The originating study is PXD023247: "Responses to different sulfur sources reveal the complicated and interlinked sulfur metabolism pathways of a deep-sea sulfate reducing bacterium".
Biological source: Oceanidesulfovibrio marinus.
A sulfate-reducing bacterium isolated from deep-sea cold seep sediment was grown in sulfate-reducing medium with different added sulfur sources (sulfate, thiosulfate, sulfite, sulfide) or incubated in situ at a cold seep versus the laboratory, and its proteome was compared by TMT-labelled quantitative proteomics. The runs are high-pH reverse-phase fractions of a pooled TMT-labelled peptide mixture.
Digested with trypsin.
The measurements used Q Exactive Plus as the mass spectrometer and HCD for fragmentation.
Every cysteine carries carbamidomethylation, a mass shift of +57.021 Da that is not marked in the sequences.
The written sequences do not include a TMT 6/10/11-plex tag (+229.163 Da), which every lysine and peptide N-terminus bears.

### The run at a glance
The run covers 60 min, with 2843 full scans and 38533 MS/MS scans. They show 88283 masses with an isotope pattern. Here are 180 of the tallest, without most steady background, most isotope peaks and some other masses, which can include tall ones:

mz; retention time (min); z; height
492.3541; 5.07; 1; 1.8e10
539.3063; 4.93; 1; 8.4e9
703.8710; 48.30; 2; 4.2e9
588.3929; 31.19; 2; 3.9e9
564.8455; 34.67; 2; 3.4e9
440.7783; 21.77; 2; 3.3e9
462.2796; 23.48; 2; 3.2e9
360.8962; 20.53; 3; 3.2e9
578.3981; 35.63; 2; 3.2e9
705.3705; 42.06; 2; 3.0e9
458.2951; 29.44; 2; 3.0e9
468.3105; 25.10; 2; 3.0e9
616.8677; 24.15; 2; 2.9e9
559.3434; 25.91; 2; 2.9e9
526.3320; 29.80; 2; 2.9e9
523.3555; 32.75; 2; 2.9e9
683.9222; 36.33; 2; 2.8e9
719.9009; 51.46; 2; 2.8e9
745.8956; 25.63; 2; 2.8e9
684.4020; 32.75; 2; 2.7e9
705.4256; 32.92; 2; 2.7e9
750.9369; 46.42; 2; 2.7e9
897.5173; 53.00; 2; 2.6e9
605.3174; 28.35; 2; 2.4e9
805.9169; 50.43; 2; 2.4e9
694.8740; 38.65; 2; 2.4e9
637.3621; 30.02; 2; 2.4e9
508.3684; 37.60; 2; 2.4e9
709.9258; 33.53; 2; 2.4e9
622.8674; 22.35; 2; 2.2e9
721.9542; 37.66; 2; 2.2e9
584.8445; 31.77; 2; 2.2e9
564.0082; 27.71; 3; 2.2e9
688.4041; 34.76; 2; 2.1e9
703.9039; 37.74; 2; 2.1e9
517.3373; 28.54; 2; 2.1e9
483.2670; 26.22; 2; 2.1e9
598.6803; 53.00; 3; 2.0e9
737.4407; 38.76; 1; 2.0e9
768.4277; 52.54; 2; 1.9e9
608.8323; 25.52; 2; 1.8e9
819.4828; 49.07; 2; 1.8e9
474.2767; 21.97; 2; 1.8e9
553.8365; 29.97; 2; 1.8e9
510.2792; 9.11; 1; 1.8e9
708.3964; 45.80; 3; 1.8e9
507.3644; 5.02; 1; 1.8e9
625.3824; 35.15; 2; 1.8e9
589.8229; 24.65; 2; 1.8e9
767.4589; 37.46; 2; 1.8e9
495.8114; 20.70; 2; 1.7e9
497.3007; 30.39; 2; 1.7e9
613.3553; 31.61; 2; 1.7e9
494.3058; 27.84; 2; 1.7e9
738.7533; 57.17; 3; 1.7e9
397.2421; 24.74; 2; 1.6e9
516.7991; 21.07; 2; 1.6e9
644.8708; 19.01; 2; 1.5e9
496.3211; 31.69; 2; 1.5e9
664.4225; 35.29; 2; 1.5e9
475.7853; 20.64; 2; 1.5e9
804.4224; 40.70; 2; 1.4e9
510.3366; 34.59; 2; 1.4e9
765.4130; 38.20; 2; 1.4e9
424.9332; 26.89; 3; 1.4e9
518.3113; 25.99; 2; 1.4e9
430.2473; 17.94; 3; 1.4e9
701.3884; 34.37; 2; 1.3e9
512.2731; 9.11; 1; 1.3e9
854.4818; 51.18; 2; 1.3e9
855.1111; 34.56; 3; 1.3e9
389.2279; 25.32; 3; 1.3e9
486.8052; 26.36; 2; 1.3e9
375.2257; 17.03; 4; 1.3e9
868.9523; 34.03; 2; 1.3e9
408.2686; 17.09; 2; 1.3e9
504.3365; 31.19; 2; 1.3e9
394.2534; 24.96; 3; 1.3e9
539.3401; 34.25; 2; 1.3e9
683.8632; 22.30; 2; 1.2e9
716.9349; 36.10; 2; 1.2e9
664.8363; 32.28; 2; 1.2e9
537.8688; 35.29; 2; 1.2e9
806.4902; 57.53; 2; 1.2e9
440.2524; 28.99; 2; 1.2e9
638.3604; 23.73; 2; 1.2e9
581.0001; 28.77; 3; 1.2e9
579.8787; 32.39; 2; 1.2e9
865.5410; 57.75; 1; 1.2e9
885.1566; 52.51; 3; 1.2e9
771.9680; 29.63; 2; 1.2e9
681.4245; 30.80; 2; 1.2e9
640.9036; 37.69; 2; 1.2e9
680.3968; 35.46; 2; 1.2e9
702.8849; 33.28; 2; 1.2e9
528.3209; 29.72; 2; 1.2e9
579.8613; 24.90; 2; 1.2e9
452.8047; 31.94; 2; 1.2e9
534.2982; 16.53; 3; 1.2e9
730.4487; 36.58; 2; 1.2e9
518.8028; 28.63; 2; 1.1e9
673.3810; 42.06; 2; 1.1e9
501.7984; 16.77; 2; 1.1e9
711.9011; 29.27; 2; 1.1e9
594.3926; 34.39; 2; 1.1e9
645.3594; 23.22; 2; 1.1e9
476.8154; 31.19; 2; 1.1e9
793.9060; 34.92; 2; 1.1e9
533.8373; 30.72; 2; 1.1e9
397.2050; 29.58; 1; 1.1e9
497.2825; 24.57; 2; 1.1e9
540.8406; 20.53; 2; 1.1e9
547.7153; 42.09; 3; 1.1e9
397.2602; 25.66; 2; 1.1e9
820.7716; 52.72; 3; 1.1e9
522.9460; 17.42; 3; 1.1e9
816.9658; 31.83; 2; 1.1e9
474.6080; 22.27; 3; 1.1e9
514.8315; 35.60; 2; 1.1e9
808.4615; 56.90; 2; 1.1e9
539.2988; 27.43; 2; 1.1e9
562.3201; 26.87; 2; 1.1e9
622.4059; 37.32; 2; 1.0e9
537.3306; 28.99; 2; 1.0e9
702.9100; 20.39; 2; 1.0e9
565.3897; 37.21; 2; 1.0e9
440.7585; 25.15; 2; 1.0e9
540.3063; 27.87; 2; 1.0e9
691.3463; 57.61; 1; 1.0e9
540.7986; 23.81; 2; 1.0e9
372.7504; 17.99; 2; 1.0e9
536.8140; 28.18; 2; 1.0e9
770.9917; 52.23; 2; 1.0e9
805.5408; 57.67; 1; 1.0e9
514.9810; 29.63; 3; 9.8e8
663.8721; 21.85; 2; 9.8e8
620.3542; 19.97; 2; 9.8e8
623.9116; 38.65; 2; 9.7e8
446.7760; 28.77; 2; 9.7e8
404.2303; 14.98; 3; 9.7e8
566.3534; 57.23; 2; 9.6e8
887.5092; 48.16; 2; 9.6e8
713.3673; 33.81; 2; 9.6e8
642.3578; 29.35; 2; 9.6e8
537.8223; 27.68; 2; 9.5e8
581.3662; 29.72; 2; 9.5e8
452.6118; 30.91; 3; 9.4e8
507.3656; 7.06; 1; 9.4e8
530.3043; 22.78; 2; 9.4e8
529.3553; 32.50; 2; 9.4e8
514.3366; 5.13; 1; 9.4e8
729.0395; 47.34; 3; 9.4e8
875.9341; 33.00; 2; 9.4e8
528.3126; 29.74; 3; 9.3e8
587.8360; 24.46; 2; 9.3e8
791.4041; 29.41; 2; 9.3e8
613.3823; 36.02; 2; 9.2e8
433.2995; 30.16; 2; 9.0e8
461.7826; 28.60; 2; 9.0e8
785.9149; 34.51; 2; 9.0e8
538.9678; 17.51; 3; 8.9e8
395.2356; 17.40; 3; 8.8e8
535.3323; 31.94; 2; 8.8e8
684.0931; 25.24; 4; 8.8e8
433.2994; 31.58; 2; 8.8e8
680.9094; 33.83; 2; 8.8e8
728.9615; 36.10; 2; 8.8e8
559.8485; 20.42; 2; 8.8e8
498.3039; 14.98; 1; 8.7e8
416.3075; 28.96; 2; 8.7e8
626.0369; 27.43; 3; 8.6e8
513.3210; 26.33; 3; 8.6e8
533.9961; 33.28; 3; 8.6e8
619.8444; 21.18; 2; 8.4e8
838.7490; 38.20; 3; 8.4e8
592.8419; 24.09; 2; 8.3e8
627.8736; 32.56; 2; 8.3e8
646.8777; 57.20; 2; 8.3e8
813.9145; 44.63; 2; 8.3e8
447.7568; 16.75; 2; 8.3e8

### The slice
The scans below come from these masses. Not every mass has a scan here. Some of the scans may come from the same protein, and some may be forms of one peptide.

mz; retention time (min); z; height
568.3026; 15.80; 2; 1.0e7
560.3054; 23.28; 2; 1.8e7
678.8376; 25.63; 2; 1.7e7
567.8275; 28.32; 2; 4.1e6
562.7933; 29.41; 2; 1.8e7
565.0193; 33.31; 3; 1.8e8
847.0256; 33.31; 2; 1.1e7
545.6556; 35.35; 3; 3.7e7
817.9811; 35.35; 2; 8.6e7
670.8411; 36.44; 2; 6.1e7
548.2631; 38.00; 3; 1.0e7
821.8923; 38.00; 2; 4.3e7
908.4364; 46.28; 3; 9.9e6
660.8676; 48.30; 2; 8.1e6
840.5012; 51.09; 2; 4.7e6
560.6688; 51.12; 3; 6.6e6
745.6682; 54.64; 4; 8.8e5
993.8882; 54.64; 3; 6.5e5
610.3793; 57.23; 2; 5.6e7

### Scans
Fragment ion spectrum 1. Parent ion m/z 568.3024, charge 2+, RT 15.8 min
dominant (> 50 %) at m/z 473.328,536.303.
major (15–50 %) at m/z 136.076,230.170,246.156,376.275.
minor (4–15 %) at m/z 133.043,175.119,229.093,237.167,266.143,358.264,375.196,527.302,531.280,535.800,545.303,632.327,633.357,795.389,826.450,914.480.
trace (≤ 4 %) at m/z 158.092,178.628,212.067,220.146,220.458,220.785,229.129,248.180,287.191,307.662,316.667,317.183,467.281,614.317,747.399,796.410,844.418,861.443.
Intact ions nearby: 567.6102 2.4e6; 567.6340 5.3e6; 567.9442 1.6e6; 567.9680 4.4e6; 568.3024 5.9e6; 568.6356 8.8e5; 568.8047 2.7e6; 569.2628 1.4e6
Peptide: M(+15.99)VDVAEAR
Posterior probability: 75%
Not ruled out: something unlisted, 25%
From: Ferrous iron transport protein B (feoB, A0ABX6NLI3), if the peptide is right
Annotation:
175.119  y1
246.156  y2
375.196  y3
545.303  y5
158.092  y1-NH3
229.129  y2-NH3
527.302  y5-H2O
826.450  b6-CH4SO
536.303  p-CH4SO++
230.170  intact tag

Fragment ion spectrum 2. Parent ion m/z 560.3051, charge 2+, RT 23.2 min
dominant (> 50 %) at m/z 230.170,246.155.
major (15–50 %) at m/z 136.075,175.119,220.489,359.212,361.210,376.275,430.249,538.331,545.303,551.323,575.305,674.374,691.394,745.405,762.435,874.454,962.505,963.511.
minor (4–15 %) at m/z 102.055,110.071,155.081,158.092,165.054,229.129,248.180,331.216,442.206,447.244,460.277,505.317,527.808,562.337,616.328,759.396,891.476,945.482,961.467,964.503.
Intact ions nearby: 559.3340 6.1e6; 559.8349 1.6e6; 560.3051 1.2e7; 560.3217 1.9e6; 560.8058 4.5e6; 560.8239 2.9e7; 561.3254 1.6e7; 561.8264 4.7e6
Peptide: MVDVAEAR
Posterior probability: 99%
From: Ferrous iron transport protein B (feoB, A0ABX6NLI3)
Annotation:
175.119  y1
246.155  y2
545.303  y5
759.396  y7
361.210  b1
460.277  b2
575.305  b3
674.374  b4
745.405  b5
874.454  b6
945.482  b7
158.092  y1-NH3
229.129  y2-NH3
102.055  imm E
230.170  intact tag

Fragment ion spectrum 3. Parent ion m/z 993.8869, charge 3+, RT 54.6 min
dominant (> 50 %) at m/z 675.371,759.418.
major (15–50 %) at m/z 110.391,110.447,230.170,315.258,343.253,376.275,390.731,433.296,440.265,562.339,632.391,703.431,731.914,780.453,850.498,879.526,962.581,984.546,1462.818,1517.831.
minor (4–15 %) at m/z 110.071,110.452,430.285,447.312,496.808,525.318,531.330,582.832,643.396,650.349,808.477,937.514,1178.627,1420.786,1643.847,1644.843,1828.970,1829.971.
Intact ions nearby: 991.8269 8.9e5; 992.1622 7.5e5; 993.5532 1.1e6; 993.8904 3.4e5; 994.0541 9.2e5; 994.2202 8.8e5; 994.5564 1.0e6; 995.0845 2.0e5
Peptide: TIGAAHVIGDGQLPPIW(+31.99)AAFANAAK
Posterior probability: 80%
Not ruled out: something unlisted, 20%
From: MmgE/PrpD family protein (DQK91_02570, A0A6P1ZNL8), if the peptide is right
Annotation:
376.275  y1
447.312  y2
632.391  y4
703.431  y5
850.498  y6
1420.786  y11
1517.831  y12
759.418  y12++
643.396  b5
780.453  b6
390.731  b6++
879.526  b7
440.265  b7++
496.808  b8++
525.318  b9++
582.832  b10++
675.371  b12++
1462.818  b13
731.914  b13++
430.285  y2-NH3
110.071  imm H
230.170  intact tag

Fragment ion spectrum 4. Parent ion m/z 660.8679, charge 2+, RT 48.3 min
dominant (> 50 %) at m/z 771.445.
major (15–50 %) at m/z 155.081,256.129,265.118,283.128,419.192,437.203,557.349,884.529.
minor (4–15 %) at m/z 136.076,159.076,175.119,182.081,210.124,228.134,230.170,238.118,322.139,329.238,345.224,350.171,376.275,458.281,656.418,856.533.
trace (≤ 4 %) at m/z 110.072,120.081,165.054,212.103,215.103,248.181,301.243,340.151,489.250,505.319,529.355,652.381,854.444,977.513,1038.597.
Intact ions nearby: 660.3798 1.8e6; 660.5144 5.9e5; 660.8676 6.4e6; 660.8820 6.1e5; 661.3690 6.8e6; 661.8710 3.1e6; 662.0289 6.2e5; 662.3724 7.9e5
Peptide: VEVVDLPGTY
Posterior probability: 99%
From: Ferrous iron transport protein B (feoB, A0ABX6NLI3)
Annotation:
182.081  y1
283.128  y2
340.151  y3
437.203  y4
329.238  b1
458.281  b2
557.349  b3
656.418  b4
771.445  b5
884.529  b6
1038.597  b8
265.118  y2-H2O
322.139  y3-H2O
419.192  y4-H2O
301.243  a1
529.355  a3
856.533  a6
155.081  internal-PG
159.076  internal-GT
215.103  internal-VD
238.118  internal-PGT-H2O
256.129  internal-PGT
136.076  imm Y
230.170  intact tag

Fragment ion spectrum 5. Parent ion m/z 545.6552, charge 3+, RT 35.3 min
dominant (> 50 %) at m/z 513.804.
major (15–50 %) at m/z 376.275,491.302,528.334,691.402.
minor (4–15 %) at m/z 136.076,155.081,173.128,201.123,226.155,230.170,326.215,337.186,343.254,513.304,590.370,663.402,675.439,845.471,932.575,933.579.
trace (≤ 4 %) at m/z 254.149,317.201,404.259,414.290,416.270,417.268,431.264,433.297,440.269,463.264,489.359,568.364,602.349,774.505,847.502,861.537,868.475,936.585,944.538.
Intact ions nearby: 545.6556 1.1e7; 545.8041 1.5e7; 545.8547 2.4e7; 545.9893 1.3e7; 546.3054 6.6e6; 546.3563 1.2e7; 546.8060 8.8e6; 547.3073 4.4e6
Peptide: IANYPGVTVDK
Posterior probability: 99%
From: Ferrous iron transport protein B (feoB, A0ABX6NLI3)
Annotation:
376.275  y1
491.302  y2
590.370  y3
847.502  y6
343.254  b1
414.290  b2
528.334  b3
691.402  b4
845.471  b6
944.538  b7
663.402  a4
254.149  internal-PGV
136.076  imm Y
230.170  intact tag

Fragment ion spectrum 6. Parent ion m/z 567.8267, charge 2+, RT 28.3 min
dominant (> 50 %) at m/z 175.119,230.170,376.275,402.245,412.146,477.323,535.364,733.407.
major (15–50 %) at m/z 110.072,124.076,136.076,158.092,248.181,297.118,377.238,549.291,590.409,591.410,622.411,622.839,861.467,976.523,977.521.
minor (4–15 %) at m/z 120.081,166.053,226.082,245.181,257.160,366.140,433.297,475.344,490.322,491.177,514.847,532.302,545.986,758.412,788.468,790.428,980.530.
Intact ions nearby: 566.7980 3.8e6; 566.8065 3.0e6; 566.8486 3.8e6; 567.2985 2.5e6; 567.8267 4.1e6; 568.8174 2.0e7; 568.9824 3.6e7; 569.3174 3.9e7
Peptide: FLQDGAVR
Posterior probability: 99%
From: MmgE/PrpD family protein (DQK91_02570, A0A6P1ZNL8)
Annotation:
175.119  y1
402.245  y4
758.412  y7
377.238  b1
490.322  b2
733.407  b4
790.428  b5
861.467  b6
158.092  y1-NH3
257.160  y2-NH3
120.081  imm F
230.170  intact tag

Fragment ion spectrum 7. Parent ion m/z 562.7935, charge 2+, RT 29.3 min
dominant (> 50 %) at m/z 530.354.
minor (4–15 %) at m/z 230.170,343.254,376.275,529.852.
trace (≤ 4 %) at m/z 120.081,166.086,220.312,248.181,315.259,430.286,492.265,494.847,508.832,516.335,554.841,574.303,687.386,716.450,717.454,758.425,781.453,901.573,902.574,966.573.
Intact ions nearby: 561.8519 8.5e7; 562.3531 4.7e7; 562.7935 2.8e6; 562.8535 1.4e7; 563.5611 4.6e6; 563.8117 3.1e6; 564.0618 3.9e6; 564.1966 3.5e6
Peptide: SEQIANSF
Posterior probability: 80%
Not ruled out: something unlisted, 20%
From: Ferrous iron transport protein B (feoB, A0ABX6NLI3), if the peptide is right
Annotation:
166.086  y1
574.303  b3
687.386  b4
758.425  b5
120.081  imm F
230.170  intact tag

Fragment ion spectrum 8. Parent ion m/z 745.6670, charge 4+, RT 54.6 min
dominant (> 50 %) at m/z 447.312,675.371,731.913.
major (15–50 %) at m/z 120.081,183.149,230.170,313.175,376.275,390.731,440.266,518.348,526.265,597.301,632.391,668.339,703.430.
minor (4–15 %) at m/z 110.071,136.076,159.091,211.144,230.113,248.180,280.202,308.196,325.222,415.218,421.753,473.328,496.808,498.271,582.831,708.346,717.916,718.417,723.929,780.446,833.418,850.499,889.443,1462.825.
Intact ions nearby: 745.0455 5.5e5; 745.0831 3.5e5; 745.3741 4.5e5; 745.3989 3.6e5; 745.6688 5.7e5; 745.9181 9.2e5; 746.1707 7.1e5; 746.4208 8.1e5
Peptide: TIGAAHVIGDGQLPPIW(+31.99)AAFANAAK
Posterior probability: 80%
Not ruled out: something unlisted, 20%
From: MmgE/PrpD family protein (DQK91_02570, A0A6P1ZNL8), if the peptide is right
Annotation:
376.275  y1
447.312  y2
518.348  y3
632.391  y4
703.430  y5
850.499  y6
390.731  b6++
440.266  b7++
496.808  b8++
582.831  b10++
675.371  b12++
1462.825  b13
731.913  b13++
473.328  a3
183.149  internal-LP-CO
211.144  internal-LP
308.196  internal-LPP
526.265  internal-PPIW(+31.99)
597.301  internal-PPIW(+31.99)A
668.339  internal-PPIW(+31.99)AA
110.071  imm H
120.081  imm F
159.091  imm W
230.170  intact tag

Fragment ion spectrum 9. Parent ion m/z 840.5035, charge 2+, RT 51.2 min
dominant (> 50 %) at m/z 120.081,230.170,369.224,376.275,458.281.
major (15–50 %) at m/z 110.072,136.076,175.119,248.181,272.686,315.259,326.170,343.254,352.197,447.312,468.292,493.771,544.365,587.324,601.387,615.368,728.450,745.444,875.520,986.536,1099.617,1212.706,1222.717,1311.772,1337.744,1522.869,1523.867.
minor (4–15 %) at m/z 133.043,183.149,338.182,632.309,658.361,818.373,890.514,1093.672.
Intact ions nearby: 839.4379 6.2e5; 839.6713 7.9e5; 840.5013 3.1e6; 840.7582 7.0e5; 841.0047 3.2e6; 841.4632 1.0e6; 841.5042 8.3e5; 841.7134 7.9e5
Peptide: LN(+0.98)EASGLALIVPPR
Posterior probability: 99%
From: Ferrous iron transport protein B (feoB, A0ABX6NLI3)
Annotation:
175.119  y1
369.224  y3
468.292  y4
1093.672  y11
1222.717  y12
1337.744  y13
343.254  b1
458.281  b2
587.324  b3
658.361  b4
986.536  b8
1099.617  b9
1212.706  b10
1311.772  b11
352.197  y3-NH3
315.259  a1
230.170  intact tag

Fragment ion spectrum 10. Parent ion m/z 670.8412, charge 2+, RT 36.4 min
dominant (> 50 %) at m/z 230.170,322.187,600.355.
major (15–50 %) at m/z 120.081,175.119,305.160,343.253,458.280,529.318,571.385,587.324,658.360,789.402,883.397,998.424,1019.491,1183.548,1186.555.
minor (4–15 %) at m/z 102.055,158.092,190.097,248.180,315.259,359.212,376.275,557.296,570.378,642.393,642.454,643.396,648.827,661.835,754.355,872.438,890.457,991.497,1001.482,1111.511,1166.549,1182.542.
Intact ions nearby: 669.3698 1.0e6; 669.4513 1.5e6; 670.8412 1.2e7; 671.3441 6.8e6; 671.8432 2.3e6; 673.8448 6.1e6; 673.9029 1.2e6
Peptide: IDEAMTEFR
Posterior probability: 99%
From: Ferrous iron transport protein B (feoB, A0ABX6NLI3)
Annotation:
175.119  y1
322.187  y2
754.355  y6
883.397  y7
998.424  y8
343.253  b1
458.280  b2
587.324  b3
658.360  b4
789.402  b5
890.457  b6
1019.491  b7
1166.549  b8
158.092  y1-NH3
305.160  y2-NH3
872.438  b6-H2O
1001.482  b7-H2O
315.259  a1
991.497  a7
661.835  p-H2O++
102.055  imm E
120.081  imm F
230.170  intact tag

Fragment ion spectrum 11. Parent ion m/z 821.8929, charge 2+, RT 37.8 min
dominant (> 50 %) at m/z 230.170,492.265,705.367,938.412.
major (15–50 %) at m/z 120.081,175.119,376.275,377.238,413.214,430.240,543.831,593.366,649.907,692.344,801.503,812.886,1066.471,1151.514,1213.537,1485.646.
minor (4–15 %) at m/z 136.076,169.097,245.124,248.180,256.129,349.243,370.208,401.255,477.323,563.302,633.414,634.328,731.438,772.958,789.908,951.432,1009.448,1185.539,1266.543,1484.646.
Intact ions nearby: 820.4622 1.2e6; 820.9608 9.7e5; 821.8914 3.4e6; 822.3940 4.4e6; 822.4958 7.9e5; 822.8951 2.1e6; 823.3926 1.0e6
Peptide: FDAEMDAGFPASR
Posterior probability: 99%
From: MmgE/PrpD family protein (DQK91_02570, A0A6P1ZNL8)
Annotation:
175.119  y1
430.240  y4
634.328  y6
705.367  y7
951.432  y9
1151.514  y11
1266.543  y12
377.238  b1
492.265  b2
563.302  b3
692.344  b4
938.412  b6
1009.448  b7
1066.471  b8
1213.537  b9
245.124  y2-NH3
413.214  y4-NH3
349.243  a1
1185.539  a9
812.886  p-H2O++
169.097  internal-PA
256.129  internal-PAS
120.081  imm F
230.170  intact tag

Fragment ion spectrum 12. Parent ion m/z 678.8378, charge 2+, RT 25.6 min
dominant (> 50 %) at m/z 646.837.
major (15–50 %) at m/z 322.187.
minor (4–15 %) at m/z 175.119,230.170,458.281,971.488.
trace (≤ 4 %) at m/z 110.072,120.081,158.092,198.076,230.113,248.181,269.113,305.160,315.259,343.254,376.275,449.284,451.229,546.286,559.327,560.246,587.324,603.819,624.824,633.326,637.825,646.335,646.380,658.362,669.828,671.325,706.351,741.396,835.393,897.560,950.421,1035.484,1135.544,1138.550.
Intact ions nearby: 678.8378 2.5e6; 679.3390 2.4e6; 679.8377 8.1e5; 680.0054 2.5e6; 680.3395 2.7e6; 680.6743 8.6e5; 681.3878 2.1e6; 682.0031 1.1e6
Compared with scan 10, this peptide measures about 15.99 Da heavier. Recurring here: scan 10's b1, b2, b3, b4, y1 and y2. Shifted by that mass: scan 10's b7 to 1035.484.
Peptide: IDEAM(+15.99)TEFR
Posterior probability: 99%
From: Ferrous iron transport protein B (feoB, A0ABX6NLI3)
Annotation:
175.119  y1
322.187  y2
451.229  y3
343.254  b1
458.281  b2
587.324  b3
658.362  b4
1035.484  b7
158.092  y1-NH3
305.160  y2-NH3
706.351  y6-CH4SO
835.393  y7-CH4SO
950.421  y8-CH4SO
741.396  b5-CH4SO
971.488  b7-CH4SO
315.259  a1
559.327  a3
646.837  p-CH4SO++
669.828  p-H2O++
120.081  imm F
230.170  intact tag

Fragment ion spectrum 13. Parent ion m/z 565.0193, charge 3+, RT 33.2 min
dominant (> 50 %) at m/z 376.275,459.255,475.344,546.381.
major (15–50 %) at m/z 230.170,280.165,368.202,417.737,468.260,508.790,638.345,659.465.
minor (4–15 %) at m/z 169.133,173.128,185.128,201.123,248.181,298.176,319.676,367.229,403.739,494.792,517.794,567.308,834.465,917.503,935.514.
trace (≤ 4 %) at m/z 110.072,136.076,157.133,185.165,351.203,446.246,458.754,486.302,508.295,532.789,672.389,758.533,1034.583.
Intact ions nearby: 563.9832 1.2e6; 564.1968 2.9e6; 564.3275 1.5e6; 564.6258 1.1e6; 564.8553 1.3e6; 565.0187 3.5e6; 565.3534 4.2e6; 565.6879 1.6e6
Peptide: HAEAPVTVLAVK
Posterior probability: 99%
From: DUF1847 domain-containing protein (DQK91_04405, A0A6P1ZKR5)
Annotation:
376.275  y1
475.344  y2
546.381  y3
659.465  y4
758.533  y5
367.229  b1
567.308  b3
638.345  b4
319.676  b4++
368.202  b5++
834.465  b6
417.737  b6++
935.514  b7
468.260  b7++
1034.583  b8
517.794  b8++
917.503  b7-H2O
459.255  b7-H2O++
508.790  b8-H2O++
157.133  internal-LA-CO
173.128  internal-VT-CO
185.128  internal-LA
201.123  internal-VT
280.165  internal-PVT-H2O
298.176  internal-PVT
110.072  imm H
230.170  intact tag

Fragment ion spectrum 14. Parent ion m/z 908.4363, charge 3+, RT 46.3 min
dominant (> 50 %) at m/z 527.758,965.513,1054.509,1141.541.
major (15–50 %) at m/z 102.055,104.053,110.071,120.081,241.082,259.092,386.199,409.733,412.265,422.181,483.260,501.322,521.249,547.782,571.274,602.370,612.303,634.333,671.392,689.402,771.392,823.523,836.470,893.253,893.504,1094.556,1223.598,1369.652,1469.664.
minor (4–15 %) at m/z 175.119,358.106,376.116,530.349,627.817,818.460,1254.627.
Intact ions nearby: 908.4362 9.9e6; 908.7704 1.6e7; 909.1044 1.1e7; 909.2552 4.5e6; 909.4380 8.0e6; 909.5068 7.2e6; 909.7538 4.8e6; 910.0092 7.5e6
Peptide: SLATSFEEEMDISPADHIVSCR
Posterior probability: 99%
From: Ferrous iron transport protein B (feoB, A0ABX6NLI3)
Annotation:
175.119  y1
422.181  y3
521.249  y4
634.333  y5
771.392  y6
386.199  y6++
1054.509  y9
527.758  y9++
1141.541  y10
571.274  y10++
1254.627  y11
627.817  y11++
1369.652  y12
501.322  b3
602.370  b4
689.402  b5
836.470  b6
965.513  b7
1094.556  b8
1223.598  b9
1469.664  b11
671.392  b5-H2O
818.460  b6-H2O
241.082  internal-EE-H2O
259.092  internal-EE
358.106  internal-EMD-H2O
376.116  internal-EMD
102.055  imm E
104.053  imm M
110.071  imm H
120.081  imm F

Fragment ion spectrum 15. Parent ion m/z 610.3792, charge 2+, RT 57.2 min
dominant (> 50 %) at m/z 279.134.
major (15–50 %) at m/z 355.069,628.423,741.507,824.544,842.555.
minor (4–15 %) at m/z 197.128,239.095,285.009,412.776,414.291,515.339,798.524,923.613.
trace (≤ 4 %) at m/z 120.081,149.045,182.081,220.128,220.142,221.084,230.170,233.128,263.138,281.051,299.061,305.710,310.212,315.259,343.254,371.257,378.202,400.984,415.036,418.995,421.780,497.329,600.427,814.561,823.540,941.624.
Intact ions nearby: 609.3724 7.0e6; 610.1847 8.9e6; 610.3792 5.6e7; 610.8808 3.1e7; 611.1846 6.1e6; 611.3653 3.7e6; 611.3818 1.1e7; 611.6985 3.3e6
Peptide: LATILTVPY
Posterior probability: 99%
From: Ferrous iron transport protein B (feoB, A0ABX6NLI3)
Annotation:
182.081  y1
279.134  y2
378.202  y3
343.254  b1
414.291  b2
515.339  b3
628.423  b4
741.507  b5
842.555  b6
941.624  b7
497.329  b3-H2O
824.544  b6-H2O
923.613  b7-H2O
315.259  a1
600.427  a4
814.561  a6
197.128  internal-VP
230.170  intact tag

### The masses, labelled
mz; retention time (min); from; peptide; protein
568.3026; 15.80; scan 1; M(+15.99)VDVAEAR (uncertain); feoB, if the peptide is right
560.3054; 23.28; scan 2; MVDVAEAR; feoB
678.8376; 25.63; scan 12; IDEAM(+15.99)TEFR; feoB
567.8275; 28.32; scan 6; FLQDGAVR; MmgE/PrpD family protein (A0A6P1ZNL8)
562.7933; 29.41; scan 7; SEQIANSF (uncertain); feoB, if the peptide is right
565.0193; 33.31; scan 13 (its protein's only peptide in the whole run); HAEAPVTVLAVK; DUF1847 domain-containing protein (A0A6P1ZKR5) (rests on one peptide)
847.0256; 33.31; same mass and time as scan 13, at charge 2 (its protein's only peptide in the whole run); HAEAPVTVLAVK; DUF1847 domain-containing protein (A0A6P1ZKR5) (rests on one peptide)
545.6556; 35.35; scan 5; IANYPGVTVDK; feoB
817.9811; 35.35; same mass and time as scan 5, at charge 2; IANYPGVTVDK; feoB
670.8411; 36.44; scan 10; IDEAMTEFR; feoB
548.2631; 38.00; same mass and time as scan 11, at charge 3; FDAEMDAGFPASR; MmgE/PrpD family protein (A0A6P1ZNL8)
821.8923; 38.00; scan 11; FDAEMDAGFPASR; MmgE/PrpD family protein (A0A6P1ZNL8)
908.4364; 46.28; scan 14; SLATSFEEEMDISPADHIVSCR; feoB
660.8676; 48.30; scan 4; VEVVDLPGTY; feoB
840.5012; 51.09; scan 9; LN(+0.98)EASGLALIVPPR; feoB
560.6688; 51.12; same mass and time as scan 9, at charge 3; LN(+0.98)EASGLALIVPPR; feoB
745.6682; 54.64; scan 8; TIGAAHVIGDGQLPPIW(+31.99)AAFANAAK (uncertain); MmgE/PrpD family protein (A0A6P1ZNL8), if the peptide is right
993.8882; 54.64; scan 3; TIGAAHVIGDGQLPPIW(+31.99)AAFANAAK (uncertain); MmgE/PrpD family protein (A0A6P1ZNL8), if the peptide is right
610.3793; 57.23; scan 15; LATILTVPY; feoB

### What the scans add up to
- Scans 2, 4, 5, 9, 10, 12, 14 and 15: 7 peptides of Ferrous iron transport protein B (feoB, A0ABX6NLI3). These scans cover residues 33-43, 55-64, 120-127, 195-208, 241-262, 439-447 and 566-574 of its 835 residues. Scans 1 and 7 may belong here too.
- Scans 6 and 11: 2 peptides of MmgE/PrpD family protein (DQK91_02570, A0A6P1ZNL8). These scans cover residues 195-202 and 366-378 of its 455 residues. Scans 3 and 8 may belong here too.